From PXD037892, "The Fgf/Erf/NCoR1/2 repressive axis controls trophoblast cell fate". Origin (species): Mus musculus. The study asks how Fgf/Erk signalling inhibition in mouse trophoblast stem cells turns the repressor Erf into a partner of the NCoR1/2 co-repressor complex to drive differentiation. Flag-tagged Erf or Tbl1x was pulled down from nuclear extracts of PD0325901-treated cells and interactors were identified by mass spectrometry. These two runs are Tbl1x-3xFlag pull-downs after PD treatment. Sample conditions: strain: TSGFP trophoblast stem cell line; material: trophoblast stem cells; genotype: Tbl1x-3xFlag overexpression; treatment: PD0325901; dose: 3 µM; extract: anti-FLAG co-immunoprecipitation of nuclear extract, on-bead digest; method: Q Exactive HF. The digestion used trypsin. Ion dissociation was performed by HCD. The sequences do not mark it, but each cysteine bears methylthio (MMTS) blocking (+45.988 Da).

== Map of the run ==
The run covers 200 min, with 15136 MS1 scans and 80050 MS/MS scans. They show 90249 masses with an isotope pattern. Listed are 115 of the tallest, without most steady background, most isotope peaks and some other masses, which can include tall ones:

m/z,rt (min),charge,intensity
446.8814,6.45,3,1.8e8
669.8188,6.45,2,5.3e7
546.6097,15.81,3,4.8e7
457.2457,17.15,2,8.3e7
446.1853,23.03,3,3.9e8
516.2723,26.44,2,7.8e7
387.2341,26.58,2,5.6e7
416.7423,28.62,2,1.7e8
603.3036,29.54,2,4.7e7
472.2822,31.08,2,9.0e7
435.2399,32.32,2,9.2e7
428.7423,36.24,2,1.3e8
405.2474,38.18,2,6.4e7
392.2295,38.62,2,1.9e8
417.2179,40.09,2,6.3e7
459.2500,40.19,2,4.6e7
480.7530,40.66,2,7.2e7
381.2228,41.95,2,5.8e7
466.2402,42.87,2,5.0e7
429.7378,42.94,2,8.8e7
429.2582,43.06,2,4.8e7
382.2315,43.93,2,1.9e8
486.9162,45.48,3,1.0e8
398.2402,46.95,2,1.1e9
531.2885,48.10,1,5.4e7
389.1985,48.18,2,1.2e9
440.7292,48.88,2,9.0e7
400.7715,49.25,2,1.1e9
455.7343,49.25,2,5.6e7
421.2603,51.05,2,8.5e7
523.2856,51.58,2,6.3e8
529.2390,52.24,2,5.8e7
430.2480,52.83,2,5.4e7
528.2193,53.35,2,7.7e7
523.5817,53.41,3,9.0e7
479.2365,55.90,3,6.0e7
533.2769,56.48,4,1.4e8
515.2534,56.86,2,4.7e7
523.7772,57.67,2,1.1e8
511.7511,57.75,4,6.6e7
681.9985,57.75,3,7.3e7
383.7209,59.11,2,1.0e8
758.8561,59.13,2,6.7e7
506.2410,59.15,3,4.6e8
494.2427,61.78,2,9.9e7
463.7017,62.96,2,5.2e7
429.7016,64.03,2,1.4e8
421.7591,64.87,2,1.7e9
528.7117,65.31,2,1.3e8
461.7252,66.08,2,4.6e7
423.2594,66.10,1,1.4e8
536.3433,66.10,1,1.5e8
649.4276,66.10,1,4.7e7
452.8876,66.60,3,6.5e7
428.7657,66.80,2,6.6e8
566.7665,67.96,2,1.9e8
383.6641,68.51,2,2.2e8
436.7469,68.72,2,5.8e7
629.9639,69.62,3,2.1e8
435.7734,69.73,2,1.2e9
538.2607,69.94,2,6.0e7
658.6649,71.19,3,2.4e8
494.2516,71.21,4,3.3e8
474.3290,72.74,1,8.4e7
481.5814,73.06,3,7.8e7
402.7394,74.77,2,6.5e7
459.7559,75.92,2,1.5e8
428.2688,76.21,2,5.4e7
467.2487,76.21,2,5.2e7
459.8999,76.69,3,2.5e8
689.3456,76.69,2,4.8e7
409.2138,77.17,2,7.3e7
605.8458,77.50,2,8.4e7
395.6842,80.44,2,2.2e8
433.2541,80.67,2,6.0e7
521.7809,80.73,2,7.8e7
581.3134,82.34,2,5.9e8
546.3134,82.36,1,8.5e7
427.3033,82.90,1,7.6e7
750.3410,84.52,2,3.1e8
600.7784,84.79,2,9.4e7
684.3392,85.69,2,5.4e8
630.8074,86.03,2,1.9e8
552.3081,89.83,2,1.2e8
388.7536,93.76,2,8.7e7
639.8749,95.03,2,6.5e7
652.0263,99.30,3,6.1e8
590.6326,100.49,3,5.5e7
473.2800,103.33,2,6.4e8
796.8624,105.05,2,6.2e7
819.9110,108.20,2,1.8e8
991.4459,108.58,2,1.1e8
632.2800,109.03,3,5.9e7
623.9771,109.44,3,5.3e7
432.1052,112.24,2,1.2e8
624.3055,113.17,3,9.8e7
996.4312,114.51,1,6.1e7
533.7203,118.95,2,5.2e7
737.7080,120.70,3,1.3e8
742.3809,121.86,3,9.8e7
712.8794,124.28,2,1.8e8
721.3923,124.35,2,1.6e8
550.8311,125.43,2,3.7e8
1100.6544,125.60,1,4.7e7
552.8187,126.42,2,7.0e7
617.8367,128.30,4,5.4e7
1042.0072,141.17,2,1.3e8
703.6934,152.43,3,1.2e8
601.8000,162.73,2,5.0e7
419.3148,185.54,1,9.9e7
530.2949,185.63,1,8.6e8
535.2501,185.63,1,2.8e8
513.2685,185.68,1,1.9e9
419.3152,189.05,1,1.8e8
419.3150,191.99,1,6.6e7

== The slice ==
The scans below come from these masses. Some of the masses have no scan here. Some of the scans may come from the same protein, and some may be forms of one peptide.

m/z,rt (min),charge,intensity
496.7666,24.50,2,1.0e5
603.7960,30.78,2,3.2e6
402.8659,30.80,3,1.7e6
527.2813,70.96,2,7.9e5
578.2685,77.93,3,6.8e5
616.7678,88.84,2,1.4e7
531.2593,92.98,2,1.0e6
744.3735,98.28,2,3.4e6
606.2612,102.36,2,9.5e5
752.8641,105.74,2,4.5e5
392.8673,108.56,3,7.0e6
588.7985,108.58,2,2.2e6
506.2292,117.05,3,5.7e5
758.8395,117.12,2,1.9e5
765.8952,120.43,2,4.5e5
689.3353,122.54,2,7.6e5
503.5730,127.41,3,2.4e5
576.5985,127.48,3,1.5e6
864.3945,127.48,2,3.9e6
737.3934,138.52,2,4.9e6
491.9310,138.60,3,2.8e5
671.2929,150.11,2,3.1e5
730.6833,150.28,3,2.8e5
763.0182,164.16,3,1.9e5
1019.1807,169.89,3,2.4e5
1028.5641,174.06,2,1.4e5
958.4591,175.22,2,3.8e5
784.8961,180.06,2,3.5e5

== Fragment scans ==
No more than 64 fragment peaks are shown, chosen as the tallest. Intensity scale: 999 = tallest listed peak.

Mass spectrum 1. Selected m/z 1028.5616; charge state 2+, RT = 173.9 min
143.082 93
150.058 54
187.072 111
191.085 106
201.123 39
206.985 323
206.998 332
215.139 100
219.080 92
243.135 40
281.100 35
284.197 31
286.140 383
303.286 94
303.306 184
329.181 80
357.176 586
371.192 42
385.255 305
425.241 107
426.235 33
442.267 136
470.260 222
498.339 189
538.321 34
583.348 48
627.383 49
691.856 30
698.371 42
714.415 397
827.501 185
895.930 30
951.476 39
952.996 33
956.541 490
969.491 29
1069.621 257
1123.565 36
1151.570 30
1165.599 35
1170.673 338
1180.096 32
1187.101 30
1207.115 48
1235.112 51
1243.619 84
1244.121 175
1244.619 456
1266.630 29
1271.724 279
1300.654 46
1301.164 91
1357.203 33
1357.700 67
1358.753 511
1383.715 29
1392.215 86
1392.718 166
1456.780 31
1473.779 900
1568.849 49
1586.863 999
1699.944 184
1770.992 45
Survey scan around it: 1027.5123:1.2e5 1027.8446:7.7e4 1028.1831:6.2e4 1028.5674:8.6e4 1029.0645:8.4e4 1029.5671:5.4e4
Interpreted peaks:
y3 +PIR	385.26
y4 +L	498.34
y5 +E	627.38
y6 +S	714.42
y7 +I	827.50
y8 +E	956.54
y9 +I	1069.62
y10 +T	1170.67
y11 +T	1271.72
y12 +S	1358.75
y13 +D	1473.78
y14 +L	1586.86
y15 +I	1699.94
y16 +A	1770.99
b2 +GE	187.07
b3 +V	286.14
b4 +A	357.18
b5 +I	470.26
b6 +L	583.35
b7 +D	698.37
y14-H2O	1568.85
b10-H2O	969.49
a4	329.18
a5	442.27
internal IS	201.12
internal TI	215.14
internal IE	243.14
internal VAI	284.20
Top candidate: GEVAILDSTTIEISELPIR, probability 99%
Protein: DNA topoisomerase 2-alpha (Top2a, Q01320)

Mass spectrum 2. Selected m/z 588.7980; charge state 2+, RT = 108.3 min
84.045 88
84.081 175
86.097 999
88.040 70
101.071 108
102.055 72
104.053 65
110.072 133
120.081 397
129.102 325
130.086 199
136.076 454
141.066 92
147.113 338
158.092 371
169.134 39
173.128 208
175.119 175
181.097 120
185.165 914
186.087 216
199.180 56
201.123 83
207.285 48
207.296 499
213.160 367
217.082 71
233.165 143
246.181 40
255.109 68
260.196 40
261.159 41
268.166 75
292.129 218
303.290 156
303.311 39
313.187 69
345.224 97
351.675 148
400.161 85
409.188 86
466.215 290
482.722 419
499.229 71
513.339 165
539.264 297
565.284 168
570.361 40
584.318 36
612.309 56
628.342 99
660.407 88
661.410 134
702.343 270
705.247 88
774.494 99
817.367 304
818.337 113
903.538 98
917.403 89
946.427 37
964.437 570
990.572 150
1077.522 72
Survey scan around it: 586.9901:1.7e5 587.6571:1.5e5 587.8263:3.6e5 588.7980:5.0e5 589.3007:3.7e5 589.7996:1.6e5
Interpreted peaks:
y1 +K	147.11
y2 +L	260.20
y4 +GC	466.22
y5 +V	565.28
y6 +H	702.34
y6(2+)	351.68
y7 +D	817.37
y8 +F	964.44
y8(2+)	482.72
y9 +L	1077.52
y9(2+)	539.26
b2 +VL	213.16
b5 +FDH	612.31
b8 +VGC	917.40
y1-H2O	129.10
y1-NH3	130.09
y8-H2O	946.43
a2	185.17
a5	584.32
internal LF-CO	233.17
internal LF	261.16
internal FDH	400.16
internal FDHV	499.23
imm K-NH3	84.08
imm L/I	86.10
imm D	88.04
imm H	110.07
imm F	120.08
Top candidate: VLFDHVGCLK, probability 99%
Protein: DNA topoisomerase 2-alpha (Top2a, Q01320)

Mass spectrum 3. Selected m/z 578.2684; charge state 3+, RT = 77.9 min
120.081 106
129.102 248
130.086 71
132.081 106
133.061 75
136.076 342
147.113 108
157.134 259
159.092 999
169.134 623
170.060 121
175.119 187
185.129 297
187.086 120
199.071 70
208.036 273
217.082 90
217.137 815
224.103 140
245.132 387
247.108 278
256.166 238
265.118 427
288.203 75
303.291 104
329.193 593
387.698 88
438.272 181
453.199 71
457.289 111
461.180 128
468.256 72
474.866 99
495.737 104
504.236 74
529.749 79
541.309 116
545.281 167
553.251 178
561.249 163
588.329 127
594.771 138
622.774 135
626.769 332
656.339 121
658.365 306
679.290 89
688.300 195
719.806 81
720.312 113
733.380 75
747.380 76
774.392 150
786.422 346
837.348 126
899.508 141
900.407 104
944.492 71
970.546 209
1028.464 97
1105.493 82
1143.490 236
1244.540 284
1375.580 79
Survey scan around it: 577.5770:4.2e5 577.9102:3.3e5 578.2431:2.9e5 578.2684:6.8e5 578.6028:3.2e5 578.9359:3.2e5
Interpreted peaks:
y1 +K	147.11
y5	541.31
y6 +D	656.34
y8 +DQ[Deamidated]	900.41
y9 +Q	1028.46
y10 +D	1143.49
y11 +T	1244.54
y11(2+)	622.77
y12 +M	1375.58
y12(2+)	688.30
b2 +IM	245.13
y1-H2O	129.10
y1-NH3	130.09
y12-H2O(2+)	679.29
a2	217.14
Top candidate: IMIMTDQDQ[Deamidated]DGSHIK, probability 90%
Protein: DNA topoisomerase 2-alpha (Top2a, Q01320) (or a close relative)

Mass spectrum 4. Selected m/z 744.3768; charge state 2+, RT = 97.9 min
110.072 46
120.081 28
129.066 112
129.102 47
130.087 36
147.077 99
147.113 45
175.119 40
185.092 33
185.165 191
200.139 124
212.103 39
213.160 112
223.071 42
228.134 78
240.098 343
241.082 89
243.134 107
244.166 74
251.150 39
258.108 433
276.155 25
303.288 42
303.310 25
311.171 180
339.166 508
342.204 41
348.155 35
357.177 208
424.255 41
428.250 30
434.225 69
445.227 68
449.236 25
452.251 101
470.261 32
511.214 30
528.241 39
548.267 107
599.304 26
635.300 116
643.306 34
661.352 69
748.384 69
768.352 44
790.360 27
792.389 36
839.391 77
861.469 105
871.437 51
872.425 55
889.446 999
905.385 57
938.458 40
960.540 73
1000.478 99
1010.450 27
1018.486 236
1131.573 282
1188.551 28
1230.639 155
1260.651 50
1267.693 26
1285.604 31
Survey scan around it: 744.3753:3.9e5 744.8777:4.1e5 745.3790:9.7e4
Interpreted peaks:
y1 +K	147.11
y2 +E	276.16
y4 +GT	434.23
y5 +N	548.27
y6 +L	661.35
y7 +M	792.39
y8 +P	889.45
y8(2+)	445.23
y9 +E	1018.49
y10 +L	1131.57
y11 +V	1230.64
b2 +EQ	258.11
b3 +V	357.18
b4 +L	470.26
b5 +E	599.30
y1-H2O	129.10
y1-NH3	130.09
y8-H2O	871.44
y8-NH3	872.43
y9-H2O	1000.48
b2-H2O	240.10
b2-NH3	241.08
b3-H2O	339.17
b4-H2O	452.25
internal VL-CO	185.17
internal QV-CO	200.14
internal VL	213.16
internal QV	228.13
internal LE	243.13
internal VLE	342.20
Top candidate: EQVLEPMLNGTEK, probability 99%
Protein: DNA topoisomerase 2-alpha (Top2a, Q01320)

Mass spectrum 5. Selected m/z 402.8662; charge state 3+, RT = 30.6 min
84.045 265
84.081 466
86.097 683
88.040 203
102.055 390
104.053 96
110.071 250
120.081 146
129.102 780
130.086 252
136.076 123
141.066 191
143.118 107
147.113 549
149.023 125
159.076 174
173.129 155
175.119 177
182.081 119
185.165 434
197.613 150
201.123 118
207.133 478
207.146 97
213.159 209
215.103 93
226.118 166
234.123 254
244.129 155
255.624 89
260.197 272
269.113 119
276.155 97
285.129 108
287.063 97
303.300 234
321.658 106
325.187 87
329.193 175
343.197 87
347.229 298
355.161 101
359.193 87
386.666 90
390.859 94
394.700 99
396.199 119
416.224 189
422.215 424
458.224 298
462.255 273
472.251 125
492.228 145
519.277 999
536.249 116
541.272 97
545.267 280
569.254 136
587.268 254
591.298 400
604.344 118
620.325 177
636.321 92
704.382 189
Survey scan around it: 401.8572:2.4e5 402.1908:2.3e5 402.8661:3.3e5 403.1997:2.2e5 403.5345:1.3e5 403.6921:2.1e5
Interpreted peaks:
y1 +K	147.11
y2 +L	260.20
y3 +S	347.23
y4 +N[Deamidated]	462.26
y5 +G	519.28
y6 +T	620.33
b2 +DK	244.13
b3 +V	343.20
b4 +D	458.22
b5 +E	587.27
y1-H2O	129.10
y1-NH3	130.09
b2-H2O	226.12
b3-H2O	325.19
b5-H2O	569.25
b5-H2O(2+)	285.13
a1	88.04
imm E-H2O	84.05
imm K-NH3	84.08
imm L/I	86.10
imm E	102.06
Top candidate: DKVDETGN[Deamidated]SLK, probability 99%
Protein: DNA topoisomerase 2-alpha (Top2a, Q01320)

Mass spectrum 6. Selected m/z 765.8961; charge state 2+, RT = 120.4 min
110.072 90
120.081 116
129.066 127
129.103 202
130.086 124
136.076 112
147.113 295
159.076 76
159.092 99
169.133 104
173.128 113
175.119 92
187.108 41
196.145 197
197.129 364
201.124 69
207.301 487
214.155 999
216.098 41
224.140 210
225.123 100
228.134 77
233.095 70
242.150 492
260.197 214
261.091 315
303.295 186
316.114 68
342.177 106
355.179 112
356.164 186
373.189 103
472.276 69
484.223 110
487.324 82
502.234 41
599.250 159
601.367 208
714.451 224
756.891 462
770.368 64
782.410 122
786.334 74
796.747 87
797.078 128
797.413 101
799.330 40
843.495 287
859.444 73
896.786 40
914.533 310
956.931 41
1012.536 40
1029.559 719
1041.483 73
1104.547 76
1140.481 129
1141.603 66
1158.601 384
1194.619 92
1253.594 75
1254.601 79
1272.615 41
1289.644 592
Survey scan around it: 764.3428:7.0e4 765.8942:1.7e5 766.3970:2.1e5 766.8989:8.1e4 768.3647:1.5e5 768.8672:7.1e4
Interpreted peaks:
y1 +K	147.11
y2 +I	260.20
y4 +NI	487.32
y5 +N	601.37
y6 +I	714.45
y7 +E	843.50
y8 +A	914.53
y9 +N[Deamidated]	1029.56
y10 +E	1158.60
y11 +M	1289.64
b2 +QI	242.15
b3 +M	373.19
b4 +E	502.23
y1-H2O	129.10
y1-NH3	130.09
y9-NH3	1012.54
y11-NH3	1272.62
b2-H2O	224.14
b2-NH3	225.12
b3-H2O	355.18
b3-NH3	356.16
b4-H2O	484.22
b5-H2O	599.25
b7-H2O	799.33
b11-H2O	1253.59
a2	214.16
prec-H2O(2+)	756.89
internal IN	228.13
internal ME-CO	233.10
internal ME	261.09
internal EN[Deamidated]A	316.11
internal INN	342.18
b11-H2O iso1	1254.60
Top candidate: QIMEN[Deamidated]AEINNIIK, probability 99%
Protein: DNA topoisomerase 2-alpha (Top2a, Q01320) (or a close relative)

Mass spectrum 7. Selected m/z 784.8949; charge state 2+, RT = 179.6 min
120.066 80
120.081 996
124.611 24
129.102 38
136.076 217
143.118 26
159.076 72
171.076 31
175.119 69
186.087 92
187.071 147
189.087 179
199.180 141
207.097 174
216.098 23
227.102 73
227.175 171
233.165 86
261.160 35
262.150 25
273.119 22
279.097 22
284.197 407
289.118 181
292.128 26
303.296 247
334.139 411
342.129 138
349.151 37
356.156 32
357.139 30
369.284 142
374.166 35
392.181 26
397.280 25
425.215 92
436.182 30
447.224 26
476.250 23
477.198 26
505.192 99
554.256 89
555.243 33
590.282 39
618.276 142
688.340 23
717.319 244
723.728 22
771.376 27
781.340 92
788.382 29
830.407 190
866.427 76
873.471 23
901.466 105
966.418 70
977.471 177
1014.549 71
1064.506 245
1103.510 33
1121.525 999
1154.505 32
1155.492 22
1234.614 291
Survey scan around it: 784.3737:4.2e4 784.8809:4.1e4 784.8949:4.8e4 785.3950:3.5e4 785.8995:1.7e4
Interpreted peaks:
y1 +T	120.07
y2 +S	207.10
y4 +GQ	392.18
y5 +Y	555.24
b2 +LL	227.18
b3 +G	284.20
b4 +L	397.28
b8	901.47
b9 +L	1014.55
y2-H2O	189.09
y4-H2O	374.17
y10-H2O	1154.51
y10-NH3	1155.49
a2	199.18
a4	369.28
a8	873.47
internal GQS	273.12
internal PED	342.13
internal YGQ	349.15
internal YGQS	436.18
internal PEDY	505.19
internal PEDYL	618.28
internal PEDYLY	781.34
imm Y	136.08
Top candidate: LLGLPEDYLYGQST, probability 99%
Protein: DNA topoisomerase 2-alpha (Top2a, Q01320)

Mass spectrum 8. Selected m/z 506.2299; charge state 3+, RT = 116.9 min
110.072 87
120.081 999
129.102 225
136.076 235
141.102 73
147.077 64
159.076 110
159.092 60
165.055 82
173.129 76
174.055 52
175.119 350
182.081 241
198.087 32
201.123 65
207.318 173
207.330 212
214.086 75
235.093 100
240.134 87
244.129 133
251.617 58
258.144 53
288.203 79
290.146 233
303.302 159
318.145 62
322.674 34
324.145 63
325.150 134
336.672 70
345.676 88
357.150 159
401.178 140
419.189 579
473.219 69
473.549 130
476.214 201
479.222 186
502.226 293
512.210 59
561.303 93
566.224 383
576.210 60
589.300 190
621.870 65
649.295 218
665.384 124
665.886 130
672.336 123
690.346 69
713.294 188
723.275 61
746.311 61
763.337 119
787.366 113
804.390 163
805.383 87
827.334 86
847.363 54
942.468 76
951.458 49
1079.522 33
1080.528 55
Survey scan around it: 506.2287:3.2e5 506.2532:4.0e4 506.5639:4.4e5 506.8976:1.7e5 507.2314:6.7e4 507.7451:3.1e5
Interpreted peaks:
y1 +R	175.12
y2 +D	290.15
y3 +E	419.19
y4 +M[Oxidation]	566.22
y5 +F	713.29
y5(2+)	357.15
y6 +N	827.33
b2 +KE	258.14
b3 +W[Dioxidation]	476.21
b4 +L	589.30
b5 +T	690.35
b5(2+)	345.68
b6 +N	804.39
b7 +F	951.46
y3-H2O	401.18
y4-CH4SO	502.23
y5-CH4SO	649.30
y5-CH4SO(2+)	325.15
y6-CH4SO	763.34
b2-H2O	240.13
b5-H2O	672.34
b5-H2O(2+)	336.67
b6-NH3	787.37
a4	561.30
imm F	120.08
imm W	159.09
Top candidate: KEW[Dioxidation]LTNFM[Oxidation]EDR, probability 90%
Protein: DNA topoisomerase 2-alpha (Top2a, Q01320) (or a close relative)

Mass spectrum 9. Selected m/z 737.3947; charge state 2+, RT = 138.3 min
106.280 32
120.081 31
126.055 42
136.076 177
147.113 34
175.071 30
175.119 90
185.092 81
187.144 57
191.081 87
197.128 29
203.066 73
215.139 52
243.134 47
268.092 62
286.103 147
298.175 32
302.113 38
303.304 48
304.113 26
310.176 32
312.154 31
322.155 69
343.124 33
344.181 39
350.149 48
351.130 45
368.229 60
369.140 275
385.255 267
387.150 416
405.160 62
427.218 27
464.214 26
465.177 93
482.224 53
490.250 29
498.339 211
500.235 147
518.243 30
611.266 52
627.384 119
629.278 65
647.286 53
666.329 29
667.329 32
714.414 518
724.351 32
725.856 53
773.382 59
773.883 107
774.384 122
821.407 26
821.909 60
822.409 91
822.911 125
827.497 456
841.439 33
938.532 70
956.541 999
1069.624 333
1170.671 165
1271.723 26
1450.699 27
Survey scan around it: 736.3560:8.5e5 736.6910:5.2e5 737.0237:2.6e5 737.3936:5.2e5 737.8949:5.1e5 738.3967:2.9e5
Against scan 1, the neutral mass is about 582.33 Da lighter. Shared peaks include that scan's y4, y5, y6, y7, y8, y9, y10 and y11.
Interpreted peaks:
y1 +R	175.12
y3 +PI	385.26
y4 +L	498.34
y5 +E	627.38
y6 +S	714.41
y7 +I	827.50
y8 +E	956.54
y9 +I	1069.62
y10 +T	1170.67
y11 +T	1271.72
b2 +DS	203.07
b3 +T	304.11
b4 +T	405.16
b5 +I	518.24
b6 +E	647.29
y3-NH3	368.23
y8-H2O	938.53
b3-H2O	286.10
b4-H2O	387.15
b5-H2O	500.24
b6-H2O	629.28
a2	175.07
a5	490.25
internal TI-CO	187.14
internal TI-H2O	197.13
internal TI	215.14
internal IE	243.13
internal TIE	344.18
internal SELP	427.22
Top candidate: DSTTIEISELPIR, probability 99%
Protein: DNA topoisomerase 2-alpha (Top2a, Q01320)

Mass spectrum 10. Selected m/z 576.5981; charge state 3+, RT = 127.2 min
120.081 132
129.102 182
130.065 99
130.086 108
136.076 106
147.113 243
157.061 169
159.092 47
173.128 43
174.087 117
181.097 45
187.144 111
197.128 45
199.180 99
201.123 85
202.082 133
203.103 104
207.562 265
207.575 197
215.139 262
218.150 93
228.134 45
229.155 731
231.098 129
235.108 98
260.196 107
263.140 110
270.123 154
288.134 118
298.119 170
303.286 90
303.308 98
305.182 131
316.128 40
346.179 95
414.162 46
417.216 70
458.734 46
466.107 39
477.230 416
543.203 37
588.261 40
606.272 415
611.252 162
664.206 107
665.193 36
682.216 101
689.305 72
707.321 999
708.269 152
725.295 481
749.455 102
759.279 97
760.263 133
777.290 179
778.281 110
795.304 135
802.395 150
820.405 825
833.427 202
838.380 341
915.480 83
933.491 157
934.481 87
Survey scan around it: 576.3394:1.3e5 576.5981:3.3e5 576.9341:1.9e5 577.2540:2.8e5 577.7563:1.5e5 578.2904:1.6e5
Interpreted peaks:
y1 +K	147.11
y2 +A	218.15
y3 +S	305.18
y5 +GD	477.23
y6 +E	606.27
y7 +T	707.32
y8 +L	820.41
y9 +I	933.49
b2 +NS	202.08
b6	682.22
b7 +L	795.30
y1-H2O	129.10
y1-NH3	130.09
y2-NH3	201.12
y6-H2O	588.26
y7-H2O	689.31
y8-H2O	802.40
y9-H2O	915.48
y9-NH3(2+)	458.73
b4-H2O	414.16
b6-H2O	664.21
b6-NH3	665.19
b7-H2O	777.29
b7-NH3	778.28
a2	174.09
internal TL-CO	187.14
internal TL-H2O	197.13
internal TE-CO	203.10
internal TL	215.14
internal TE	231.10
Top candidate: NSTECTLILTEGDSAK, probability 99%
Protein: DNA topoisomerase 2-alpha (Top2a, Q01320)

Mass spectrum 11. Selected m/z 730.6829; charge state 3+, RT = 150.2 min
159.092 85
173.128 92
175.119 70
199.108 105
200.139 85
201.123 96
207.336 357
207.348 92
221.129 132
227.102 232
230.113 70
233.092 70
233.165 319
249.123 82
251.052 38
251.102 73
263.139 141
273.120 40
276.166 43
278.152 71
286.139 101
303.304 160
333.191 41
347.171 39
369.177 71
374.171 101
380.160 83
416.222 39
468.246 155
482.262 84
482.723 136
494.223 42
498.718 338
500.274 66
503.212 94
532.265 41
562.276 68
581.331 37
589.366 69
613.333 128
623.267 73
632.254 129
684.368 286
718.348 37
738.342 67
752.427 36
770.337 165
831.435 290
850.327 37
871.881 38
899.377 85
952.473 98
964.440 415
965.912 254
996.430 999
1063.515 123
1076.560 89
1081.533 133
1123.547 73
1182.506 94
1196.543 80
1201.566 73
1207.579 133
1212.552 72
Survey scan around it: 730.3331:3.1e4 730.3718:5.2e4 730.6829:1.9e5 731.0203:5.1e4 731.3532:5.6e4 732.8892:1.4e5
Interpreted peaks:
y3 +EW[Dioxidation]K	494.22
y4 +E	623.27
y5 +F	770.34
y6 +E	899.38
y7 +P	996.43
y7(2+)	498.72
y9 +SL	1196.54
b5	613.33
b6 +A	684.37
b7 +F	831.44
b7(2+)	416.22
b9 +YS	1081.53
y2-H2O	347.17
b9-H2O	1063.52
b9-H2O(2+)	532.27
internal PEF	374.17
internal PEFE	503.21
internal PEFEE	632.25
internal PEFEEW[Dioxidation]	850.33
imm W	159.09
Top candidate: NKQEIAFYSLPEFEEW[Dioxidation]K, probability 80%
Protein: DNA topoisomerase 2-alpha (Top2a, Q01320), if the peptide is right

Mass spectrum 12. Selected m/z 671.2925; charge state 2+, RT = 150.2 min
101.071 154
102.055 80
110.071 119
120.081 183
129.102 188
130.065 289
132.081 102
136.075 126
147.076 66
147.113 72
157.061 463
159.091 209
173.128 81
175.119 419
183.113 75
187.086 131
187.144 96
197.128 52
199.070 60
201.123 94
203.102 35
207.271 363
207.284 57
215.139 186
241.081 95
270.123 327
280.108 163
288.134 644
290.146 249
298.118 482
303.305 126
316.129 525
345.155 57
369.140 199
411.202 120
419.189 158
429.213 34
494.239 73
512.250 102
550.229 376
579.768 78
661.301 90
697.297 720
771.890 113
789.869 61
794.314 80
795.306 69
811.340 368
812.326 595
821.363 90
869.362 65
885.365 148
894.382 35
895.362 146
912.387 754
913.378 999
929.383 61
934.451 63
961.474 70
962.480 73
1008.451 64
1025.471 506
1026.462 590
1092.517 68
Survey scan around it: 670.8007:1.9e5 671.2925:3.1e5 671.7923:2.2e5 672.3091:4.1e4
Against scan 8, this peptide measures about 175.10 Da lighter. The peaks in common include scan 8's y1, y2 and y3.
Interpreted peaks:
y1 +R	175.12
y2 +D	290.15
y3 +E	419.19
y4 +M	550.23
y5 +F	697.30
y6 +N[Deamidated]	812.33
y7 +T	913.38
y8 +L	1026.46
b2 +EW	316.13
b3 +L	429.21
y6-H2O	794.31
y7-H2O	895.36
y8-H2O	1008.45
b2-H2O	298.12
b3-H2O	411.20
b4-H2O	512.25
a1	102.06
a2	288.13
internal LT-CO	187.14
internal LT-H2O	197.13
internal LT	215.14
imm F	120.08
imm W	159.09
Top candidate: EWLTN[Deamidated]FMEDR, probability 85%; else EWLTNFMEDR with an M+1 precursor, probability 15%
Protein: DNA topoisomerase 2-alpha (Top2a, Q01320) (or a close relative)

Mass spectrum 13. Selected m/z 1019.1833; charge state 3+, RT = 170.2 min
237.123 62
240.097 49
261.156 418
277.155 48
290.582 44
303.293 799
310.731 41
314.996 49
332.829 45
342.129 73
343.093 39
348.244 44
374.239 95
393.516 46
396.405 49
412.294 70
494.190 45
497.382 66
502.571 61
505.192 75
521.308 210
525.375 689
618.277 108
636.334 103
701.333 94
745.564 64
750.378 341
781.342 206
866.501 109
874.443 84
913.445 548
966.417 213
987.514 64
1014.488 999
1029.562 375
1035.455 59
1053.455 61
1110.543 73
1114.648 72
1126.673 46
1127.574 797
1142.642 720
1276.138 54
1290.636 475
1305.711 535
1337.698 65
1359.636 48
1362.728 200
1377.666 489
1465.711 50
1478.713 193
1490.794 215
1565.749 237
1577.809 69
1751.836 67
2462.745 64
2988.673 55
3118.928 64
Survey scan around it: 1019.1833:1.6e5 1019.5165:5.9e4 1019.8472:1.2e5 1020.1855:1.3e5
Interpreted peaks:
y2 +NK	261.16
y3 +I	374.24
y4 +F	521.31
y5 +D	636.33
y6 +N	750.38
y7 +Y	913.45
y8 +T	1014.49
y9 +L	1127.57
y10 +Y	1290.64
y11 +S	1377.67
y12 +T	1478.71
y13 +S	1565.75
b4	412.29
b5 +L	525.38
b8 +PED	866.50
b9 +Y	1029.56
b10 +L	1142.64
b11 +Y	1305.71
b12 +G	1362.73
b13 +Q	1490.79
b14 +S	1577.81
y9-NH3	1110.54
b16-H2O(2+)	874.44
a5	497.38
a10	1114.65
internal YL	277.16
internal PED	342.13
internal TYND	494.19
internal PEDY	505.19
internal PEDYL	618.28
internal PEDYLY	781.34
Top candidate: KLLGLPEDYLYGQSTSYLTYNDFINK, probability 99%
Protein: DNA topoisomerase 2-alpha (Top2a, Q01320)

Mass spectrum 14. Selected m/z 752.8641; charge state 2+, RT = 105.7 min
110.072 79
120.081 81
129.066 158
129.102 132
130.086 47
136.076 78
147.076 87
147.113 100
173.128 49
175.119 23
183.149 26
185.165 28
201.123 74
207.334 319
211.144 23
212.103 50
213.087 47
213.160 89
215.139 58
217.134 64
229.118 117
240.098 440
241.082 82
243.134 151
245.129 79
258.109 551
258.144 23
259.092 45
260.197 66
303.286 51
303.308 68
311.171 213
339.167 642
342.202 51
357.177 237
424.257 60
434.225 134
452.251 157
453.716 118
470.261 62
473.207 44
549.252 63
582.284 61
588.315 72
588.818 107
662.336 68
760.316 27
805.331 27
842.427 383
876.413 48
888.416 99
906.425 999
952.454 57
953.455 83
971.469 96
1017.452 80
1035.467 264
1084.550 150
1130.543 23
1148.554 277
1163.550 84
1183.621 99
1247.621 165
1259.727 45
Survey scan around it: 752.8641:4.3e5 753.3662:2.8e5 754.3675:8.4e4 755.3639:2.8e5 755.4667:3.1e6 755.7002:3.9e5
Against scan 4, this peptide measures about 16.97 Da heavier. Shared peaks include scan 4's b2, b3, b4, y1 and y4. Moved by the same mass, divided by the ion's charge: that scan's y8 to 906.43, y8(2+) to 453.72, y9 to 1035.47, y10 to 1148.55, y11 to 1247.62.
Interpreted peaks:
y1 +K	147.11
y4 +GTE	434.23
y5 +N[Deamidated]	549.25
y6 +L	662.34
y8 +PM[Oxidation]	906.43
y8(2+)	453.72
y9 +E	1035.47
y10 +L	1148.55
y11 +V	1247.62
b2 +EQ	258.11
b3 +V	357.18
b4 +L	470.26
y1-H2O	129.10
y1-NH3	130.09
y2-H2O	258.14
y8-CH4SO	842.43
y8-H2O	888.42
y9-CH4SO	971.47
y9-H2O	1017.45
y10-CH4SO	1084.55
y10-H2O	1130.54
y11-CH4SO	1183.62
b2-H2O	240.10
b2-NH3	241.08
b3-H2O	339.17
b4-H2O	452.25
internal VL-CO	185.17
internal LN[Deamidated]-CO	201.12
internal VL	213.16
internal LE-CO	215.14
internal LN[Deamidated]	229.12
internal LE	243.13
internal VLE	342.20
internal PM[Oxidation]LN[Deamidated]	473.21
Top candidate: EQVLEPM[Oxidation]LN[Deamidated]GTEK, probability 95%
Protein: DNA topoisomerase 2-alpha (Top2a, Q01320)

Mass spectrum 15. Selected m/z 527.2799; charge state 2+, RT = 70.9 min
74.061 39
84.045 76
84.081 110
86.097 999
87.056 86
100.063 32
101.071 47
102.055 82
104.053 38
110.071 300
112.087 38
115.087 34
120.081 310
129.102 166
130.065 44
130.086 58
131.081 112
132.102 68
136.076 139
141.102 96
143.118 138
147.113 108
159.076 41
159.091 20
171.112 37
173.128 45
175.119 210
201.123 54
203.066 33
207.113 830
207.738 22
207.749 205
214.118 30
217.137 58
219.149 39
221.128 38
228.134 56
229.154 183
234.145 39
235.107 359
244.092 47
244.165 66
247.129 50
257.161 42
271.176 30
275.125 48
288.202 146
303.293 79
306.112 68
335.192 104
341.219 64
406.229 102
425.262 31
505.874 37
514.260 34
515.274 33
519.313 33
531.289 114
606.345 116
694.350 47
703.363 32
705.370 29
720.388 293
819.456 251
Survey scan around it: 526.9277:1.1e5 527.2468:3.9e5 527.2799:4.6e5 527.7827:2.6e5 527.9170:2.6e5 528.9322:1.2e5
Interpreted peaks:
y1 +K	147.11
y2 +S	234.15
y3 +T	335.19
y4 +A	406.23
y5 +I	519.31
y6 +S	606.35
y7 +N	720.39
y8 +V	819.46
b2 +SF	235.11
y1-H2O	129.10
y1-NH3	130.09
y7-NH3	703.36
a2	207.11
internal SI-CO	173.13
internal SI	201.12
internal VN	214.12
imm T	74.06
imm K-NH3	84.08
imm L/I	86.10
imm N	87.06
imm F	120.08
Top candidate: SFVNSIATSK, probability 99%
Protein: DNA topoisomerase 2-alpha (Top2a, Q01320)

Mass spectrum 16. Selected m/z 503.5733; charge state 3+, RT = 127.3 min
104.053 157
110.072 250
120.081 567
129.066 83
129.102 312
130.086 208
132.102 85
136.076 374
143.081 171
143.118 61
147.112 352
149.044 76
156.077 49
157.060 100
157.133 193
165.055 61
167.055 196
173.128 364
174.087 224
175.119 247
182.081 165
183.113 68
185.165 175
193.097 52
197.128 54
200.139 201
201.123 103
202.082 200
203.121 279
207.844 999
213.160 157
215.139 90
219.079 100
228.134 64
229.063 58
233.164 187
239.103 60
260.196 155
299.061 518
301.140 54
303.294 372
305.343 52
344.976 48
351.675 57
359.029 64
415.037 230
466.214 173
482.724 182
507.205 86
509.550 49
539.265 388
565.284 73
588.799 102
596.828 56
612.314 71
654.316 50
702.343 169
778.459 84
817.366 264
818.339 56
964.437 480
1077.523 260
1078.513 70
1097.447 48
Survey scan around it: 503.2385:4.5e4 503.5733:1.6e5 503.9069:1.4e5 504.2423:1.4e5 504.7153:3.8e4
Relative to scan 2, the neutral mass is about 332.12 Da heavier. Shared peaks include that scan's y5, y6, y6(2+), y7, y8, y8(2+), y9 and y9(2+).
Interpreted peaks:
y1 +K	147.11
y2 +L	260.20
y4 +GC	466.21
y5 +V	565.28
y6 +H	702.34
y6(2+)	351.68
y7 +D	817.37
y8 +F	964.44
y8(2+)	482.72
y9 +L	1077.52
y9(2+)	539.27
y10(2+) +V	588.80
y11(2+) +M	654.32
b2 +NS	202.08
y1-H2O	129.10
y1-NH3	130.09
a2	174.09
imm M	104.05
imm H	110.07
imm F	120.08
Top candidate: NSMVLFDHVGCLK, probability 99%
Protein: DNA topoisomerase 2-alpha (Top2a, Q01320)

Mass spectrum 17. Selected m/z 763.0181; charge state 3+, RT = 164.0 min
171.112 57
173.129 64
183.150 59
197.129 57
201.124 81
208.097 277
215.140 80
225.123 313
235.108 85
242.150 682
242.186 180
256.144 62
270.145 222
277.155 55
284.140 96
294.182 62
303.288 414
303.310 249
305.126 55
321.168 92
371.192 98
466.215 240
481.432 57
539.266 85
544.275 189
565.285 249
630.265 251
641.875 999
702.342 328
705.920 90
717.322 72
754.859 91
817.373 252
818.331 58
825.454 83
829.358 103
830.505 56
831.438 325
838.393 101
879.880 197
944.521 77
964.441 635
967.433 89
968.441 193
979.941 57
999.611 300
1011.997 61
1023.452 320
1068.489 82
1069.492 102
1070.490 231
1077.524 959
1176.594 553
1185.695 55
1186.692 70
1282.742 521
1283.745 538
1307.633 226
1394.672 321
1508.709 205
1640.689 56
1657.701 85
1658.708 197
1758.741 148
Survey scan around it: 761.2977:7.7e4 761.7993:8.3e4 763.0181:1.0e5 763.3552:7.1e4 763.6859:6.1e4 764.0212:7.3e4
Relative to scan 16, this peptide measures about 778.33 Da heavier. Shared peaks include that scan's y4, y5, y6, y7, y8, y9 and y9(2+).
Interpreted peaks:
y4	466.22
y5 +V	565.29
y6 +H	702.34
y7 +D	817.37
y8 +F	964.44
y9 +L	1077.52
y9(2+)	539.27
y10 +V	1176.59
y11 +M	1307.63
y12 +S	1394.67
y13 +N	1508.71
y13(2+)	754.86
y14 +C	1657.70
y14(2+)	829.36
y15 +T	1758.74
y15(2+)	879.88
y17(2+) +SL	979.94
y18(2+) +S	1023.45
b2 +LQ	242.15
y2-H2O	242.19
y14-NH3	1640.69
b2-NH3	225.12
internal SL-CO	173.13
internal LT-H2O	197.13
internal SL	201.12
internal LT	215.14
Top candidate: LQSSLTCNSMVLFDHVGCLK, probability 99%
Protein: DNA topoisomerase 2-alpha (Top2a, Q01320)

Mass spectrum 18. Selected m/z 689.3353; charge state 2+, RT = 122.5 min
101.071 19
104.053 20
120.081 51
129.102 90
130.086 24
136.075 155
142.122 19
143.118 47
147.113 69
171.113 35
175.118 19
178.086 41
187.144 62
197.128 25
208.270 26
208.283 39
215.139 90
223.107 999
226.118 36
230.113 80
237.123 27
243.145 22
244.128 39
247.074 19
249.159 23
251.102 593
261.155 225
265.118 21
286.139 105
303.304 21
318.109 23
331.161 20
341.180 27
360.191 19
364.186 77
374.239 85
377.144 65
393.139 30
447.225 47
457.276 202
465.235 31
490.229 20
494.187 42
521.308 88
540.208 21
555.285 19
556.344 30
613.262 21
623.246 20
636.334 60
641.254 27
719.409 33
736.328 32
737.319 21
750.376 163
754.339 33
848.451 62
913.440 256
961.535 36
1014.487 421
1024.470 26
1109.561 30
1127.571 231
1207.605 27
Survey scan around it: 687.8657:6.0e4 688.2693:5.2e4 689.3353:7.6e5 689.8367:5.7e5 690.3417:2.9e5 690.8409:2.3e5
Against scan 13, this peptide measures about 1677.87 Da lighter. The peaks in common include that scan's y2, y3, y4, y5, y6, y7, y8 and y9.
Interpreted peaks:
y1 +K	147.11
y2 +N	261.16
y3 +I	374.24
y4 +F	521.31
y5 +D	636.33
y6 +N	750.38
y7 +Y	913.44
y8 +T	1014.49
y9 +L	1127.57
b2 +SY	251.10
b3 +L	364.19
b4 +T	465.24
y1-H2O	129.10
y1-NH3	130.09
y2-H2O	243.15
y2-NH3	244.13
y9-H2O	1109.56
y9-H2O(2+)	555.29
b4-H2O	447.23
a2	223.11
internal LT-CO	187.14
internal LT-H2O	197.13
internal LT	215.14
internal TY-CO	237.12
internal TY	265.12
internal NDF	377.14
internal YND	393.14
internal NDFI	490.23
internal TYND	494.19
internal YNDF	540.21
imm F	120.08
imm Y	136.08
Top candidate: SYLTYNDFINK, probability 99%
Protein: DNA topoisomerase 2-alpha (Top2a, Q01320)

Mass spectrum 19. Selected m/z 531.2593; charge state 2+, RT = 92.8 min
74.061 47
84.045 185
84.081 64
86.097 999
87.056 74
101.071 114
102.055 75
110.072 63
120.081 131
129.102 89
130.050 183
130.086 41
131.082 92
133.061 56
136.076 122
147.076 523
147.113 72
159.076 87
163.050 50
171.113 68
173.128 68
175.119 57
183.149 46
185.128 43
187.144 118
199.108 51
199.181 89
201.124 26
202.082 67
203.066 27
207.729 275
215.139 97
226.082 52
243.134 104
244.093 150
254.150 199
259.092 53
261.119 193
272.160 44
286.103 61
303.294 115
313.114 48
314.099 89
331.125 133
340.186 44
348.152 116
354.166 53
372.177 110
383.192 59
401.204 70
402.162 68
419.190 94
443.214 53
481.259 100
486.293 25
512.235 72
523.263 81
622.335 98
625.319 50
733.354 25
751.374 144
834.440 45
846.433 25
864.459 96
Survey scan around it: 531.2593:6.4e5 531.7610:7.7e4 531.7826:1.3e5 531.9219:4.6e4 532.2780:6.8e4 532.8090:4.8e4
Interpreted peaks:
y1 +Q	147.08
y2 +N	261.12
y3 +S	348.15
y4 +A	419.19
b2 +GT	159.08
b3 +I	272.16
b4 +E	401.20
y1-NH3	130.05
y2-NH3	244.09
y3-NH3	331.13
y4-NH3	402.16
b3-H2O	254.15
b4-H2O	383.19
b5-H2O	512.24
b6-H2O	625.32
a2	131.08
internal LA	185.13
internal TI-CO	187.14
internal SN	202.08
internal TI	215.14
internal IE	243.13
internal EE	259.09
internal IEE-H2O	354.17
internal IEE	372.18
internal EELA	443.21
imm T	74.06
imm E-H2O	84.05
imm L/I	86.10
imm N	87.06
imm Q	101.07
imm E	102.06
Top candidate: GTIEELASNQ, probability 99%
Protein: DNA topoisomerase 2-alpha (Top2a, Q01320)

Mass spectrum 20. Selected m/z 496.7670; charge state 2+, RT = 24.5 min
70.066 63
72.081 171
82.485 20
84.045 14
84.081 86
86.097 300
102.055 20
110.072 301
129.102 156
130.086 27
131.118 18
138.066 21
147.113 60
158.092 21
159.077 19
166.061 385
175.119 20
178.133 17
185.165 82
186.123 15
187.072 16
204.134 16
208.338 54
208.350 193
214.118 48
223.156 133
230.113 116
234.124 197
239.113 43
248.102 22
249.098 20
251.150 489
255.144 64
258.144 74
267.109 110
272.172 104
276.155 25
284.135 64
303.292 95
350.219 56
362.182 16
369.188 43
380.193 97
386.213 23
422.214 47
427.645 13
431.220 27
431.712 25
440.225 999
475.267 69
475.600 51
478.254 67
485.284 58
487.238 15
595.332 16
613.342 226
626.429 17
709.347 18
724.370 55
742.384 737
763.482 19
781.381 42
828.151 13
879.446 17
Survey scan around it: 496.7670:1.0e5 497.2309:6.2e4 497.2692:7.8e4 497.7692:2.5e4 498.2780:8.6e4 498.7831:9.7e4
Interpreted peaks:
y1 +R	175.12
y2 +P	272.17
y3 +N	386.21
y4 +V	485.28
y5 +Q	613.34
y6 +E	742.38
y7 +H	879.45
y7(2+)	440.23
b2 +IH	251.15
b3 +E	380.19
y1-NH3	158.09
y2-NH3	255.14
y3-NH3	369.19
y6-H2O	724.37
y7-H2O(2+)	431.22
y7-NH3(2+)	431.71
b3-H2O	362.18
a2	223.16
internal VN-CO	186.12
internal VN	214.12
internal HE-CO	239.11
internal HE-H2O	249.10
internal HE	267.11
imm P	70.07
imm V	72.08
imm E-H2O	84.05
imm L/I	86.10
imm E	102.06
imm H	110.07
Top candidate: IHEQVNPR, probability 99%
Protein: DNA topoisomerase 2-alpha (Top2a, Q01320)

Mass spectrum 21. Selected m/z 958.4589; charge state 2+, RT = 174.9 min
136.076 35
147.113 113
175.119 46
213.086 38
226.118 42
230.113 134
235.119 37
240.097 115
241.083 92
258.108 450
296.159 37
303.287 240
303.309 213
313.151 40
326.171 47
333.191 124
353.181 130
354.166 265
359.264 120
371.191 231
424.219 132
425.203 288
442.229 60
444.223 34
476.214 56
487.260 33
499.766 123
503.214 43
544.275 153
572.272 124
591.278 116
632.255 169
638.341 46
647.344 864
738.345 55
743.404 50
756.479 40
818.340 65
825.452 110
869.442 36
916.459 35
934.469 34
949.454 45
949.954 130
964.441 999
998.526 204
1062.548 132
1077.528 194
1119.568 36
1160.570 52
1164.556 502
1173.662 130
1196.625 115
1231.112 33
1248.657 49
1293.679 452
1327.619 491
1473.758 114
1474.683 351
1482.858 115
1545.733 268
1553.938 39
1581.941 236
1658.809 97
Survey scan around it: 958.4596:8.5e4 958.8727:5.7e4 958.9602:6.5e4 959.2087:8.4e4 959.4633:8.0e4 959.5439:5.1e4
Interpreted peaks:
y1 +K	147.11
y2 +W	333.19
y4 +EE	591.28
y5 +F	738.35
y7 +PE	964.44
y8 +L	1077.53
y9 +S	1164.56
y10 +Y	1327.62
y11 +F	1474.68
y12 +A	1545.73
y13 +I	1658.81
b2 +QE	258.11
b3 +I	371.19
b4 +A	442.23
y3-H2O	444.22
b2-H2O	240.10
b2-NH3	241.08
b3-H2O	353.18
b3-NH3	354.17
b4-H2O	424.22
b4-NH3	425.20
b5-NH3	572.27
b8-H2O	934.47
b10-H2O	1160.57
a2	230.11
prec-H2O(2+)	949.45
prec-NH3(2+)	949.95
internal PEFE	503.21
internal PEFEE	632.26
internal PEFEEW	818.34
imm Y	136.08
Top candidate: QEIAFYSLPEFEEWK, probability 99%
Protein: DNA topoisomerase 2-alpha (Top2a, Q01320)
Looks chimeric with: GIIDLSQVPHLPVLVPPTPGTPATAIDR (3+, m/z 958.87): y1 175.12, y7 743.40, y10 998.53, b11 1173.66, y12 1196.63, y13 1293.68, b14 1482.86, b15 1581.94

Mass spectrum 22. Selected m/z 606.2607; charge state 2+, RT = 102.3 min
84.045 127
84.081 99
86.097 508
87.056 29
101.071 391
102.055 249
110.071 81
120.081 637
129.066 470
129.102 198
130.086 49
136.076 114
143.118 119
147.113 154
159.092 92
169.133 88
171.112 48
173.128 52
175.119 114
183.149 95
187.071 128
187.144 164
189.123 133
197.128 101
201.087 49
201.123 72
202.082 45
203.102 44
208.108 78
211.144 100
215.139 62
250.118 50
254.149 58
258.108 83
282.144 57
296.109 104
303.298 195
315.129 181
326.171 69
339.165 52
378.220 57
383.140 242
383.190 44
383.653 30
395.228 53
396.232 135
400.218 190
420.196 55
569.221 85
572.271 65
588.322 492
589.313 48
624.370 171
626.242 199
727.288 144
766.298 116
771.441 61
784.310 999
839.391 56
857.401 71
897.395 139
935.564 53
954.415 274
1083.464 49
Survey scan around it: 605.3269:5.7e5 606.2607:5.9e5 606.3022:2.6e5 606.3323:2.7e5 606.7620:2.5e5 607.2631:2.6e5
Interpreted peaks:
y1 +K	147.11
y2 +C	296.11
y3 +S	383.14
y4 +W	569.22
y5 +G	626.24
y6 +T	727.29
y7 +G	784.31
y8 +I	897.40
y9 +G	954.42
y10 +E	1083.46
b2 +GA	129.07
b3 +E	258.11
b4 +G	315.13
y1-H2O	129.10
y1-NH3	130.09
y7-H2O	766.30
y7-H2O(2+)	383.65
a2	101.07
internal GI-CO	143.12
internal GI	171.11
internal EG	187.07
internal AE	201.09
imm E-H2O	84.05
imm K-NH3	84.08
imm L/I	86.10
imm E	102.06
imm W	159.09
Top candidate: GAEGIGTGWSCK, probability 99%
Protein: DNA topoisomerase 2-alpha (Top2a, Q01320)

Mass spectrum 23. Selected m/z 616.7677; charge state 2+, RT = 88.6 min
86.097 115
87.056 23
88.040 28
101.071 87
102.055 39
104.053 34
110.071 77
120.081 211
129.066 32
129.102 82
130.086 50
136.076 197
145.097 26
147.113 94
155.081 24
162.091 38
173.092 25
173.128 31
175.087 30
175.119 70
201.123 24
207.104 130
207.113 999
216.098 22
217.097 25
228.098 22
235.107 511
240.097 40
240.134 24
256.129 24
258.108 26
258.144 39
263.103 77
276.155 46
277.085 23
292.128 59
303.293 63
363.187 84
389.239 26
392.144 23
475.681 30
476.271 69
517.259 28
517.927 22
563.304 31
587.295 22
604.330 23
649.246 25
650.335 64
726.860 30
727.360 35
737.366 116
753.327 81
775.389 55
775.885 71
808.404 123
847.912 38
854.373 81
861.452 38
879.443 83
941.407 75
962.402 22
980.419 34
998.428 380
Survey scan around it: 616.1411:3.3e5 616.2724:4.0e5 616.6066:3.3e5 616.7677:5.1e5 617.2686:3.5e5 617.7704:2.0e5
Interpreted peaks:
y1 +K	147.11
y2 +E	276.16
y3 +S	363.19
y4 +L	476.27
y5 +Q	604.33
y6 +C	753.33
y7 +T	854.37
y8 +S	941.41
y9 +G	998.43
b2 +SF	235.11
b3 +G	292.13
y1-H2O	129.10
y1-NH3	130.09
y2-H2O	258.14
y9-H2O	980.42
b2-H2O	217.10
a2	207.11
internal LS-CO	173.13
internal LS	201.12
imm L/I	86.10
imm Q	101.07
imm E	102.06
imm F	120.08
Top candidate: SFGSTCQLSEK, probability 99%
Protein: DNA topoisomerase 2-alpha (Top2a, Q01320)

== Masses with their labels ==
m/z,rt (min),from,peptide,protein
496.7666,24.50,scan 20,IHEQVNPR,Top2a
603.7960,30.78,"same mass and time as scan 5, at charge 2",DKVDETGN[Deamidated]SLK,Top2a
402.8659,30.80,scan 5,DKVDETGN[Deamidated]SLK,Top2a
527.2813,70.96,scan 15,SFVNSIATSK,Top2a
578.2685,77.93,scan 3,IMIMTDQDQ[Deamidated]DGSHIK,Top2a (or a close relative)
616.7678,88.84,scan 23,SFGSTCQLSEK,Top2a
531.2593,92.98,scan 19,GTIEELASNQ,Top2a
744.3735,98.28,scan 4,EQVLEPMLNGTEK,Top2a
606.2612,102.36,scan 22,GAEGIGTGWSCK,Top2a
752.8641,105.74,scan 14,EQVLEPM[Oxidation]LN[Deamidated]GTEK,Top2a
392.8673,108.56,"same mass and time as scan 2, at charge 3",VLFDHVGCLK,Top2a
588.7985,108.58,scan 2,VLFDHVGCLK,Top2a
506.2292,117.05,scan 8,KEW[Dioxidation]LTNFM[Oxidation]EDR,Top2a (or a close relative)
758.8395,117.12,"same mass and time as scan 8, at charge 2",KEW[Dioxidation]LTNFM[Oxidation]EDR,Top2a (or a close relative)
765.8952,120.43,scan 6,QIMEN[Deamidated]AEINNIIK,Top2a (or a close relative)
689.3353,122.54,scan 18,SYLTYNDFINK,Top2a
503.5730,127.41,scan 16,NSMVLFDHVGCLK,Top2a
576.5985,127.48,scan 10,NSTECTLILTEGDSAK,Top2a
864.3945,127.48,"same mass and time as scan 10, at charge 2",NSTECTLILTEGDSAK,Top2a
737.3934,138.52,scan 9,DSTTIEISELPIR,Top2a
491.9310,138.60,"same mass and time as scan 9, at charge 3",DSTTIEISELPIR,Top2a
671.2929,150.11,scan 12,EWLTN[Deamidated]FMEDR,Top2a (or a close relative)
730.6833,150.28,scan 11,NKQEIAFYSLPEFEEW[Dioxidation]K (uncertain),"Top2a, if the peptide is right"
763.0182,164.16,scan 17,LQSSLTCNSMVLFDHVGCLK,Top2a
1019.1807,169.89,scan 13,KLLGLPEDYLYGQSTSYLTYNDFINK,Top2a
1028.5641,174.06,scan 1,GEVAILDSTTIEISELPIR,Top2a
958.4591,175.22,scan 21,QEIAFYSLPEFEEWK,Top2a
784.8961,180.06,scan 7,LLGLPEDYLYGQST,Top2a

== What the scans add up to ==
- Scans 1, 2, 3, 4, 5, 6, 7, 8, 9, 10, 12, 13, 14, 15, 16, 17, 18, 19, 20, 21, 22 and 23: 21 peptides of DNA topoisomerase 2-alpha (Top2a, Q01320). These scans cover residues 276-286, 288-295, 311-320, 386-396, 450-465, 499-511, 535-549, 584-598, 661-671, 675-700, 851-862, 896-905, 910-928, 936-948 and 990-1009 of its 1528 residues. 4 of the peptides could also come from a close relative. Scan 11 may belong here too.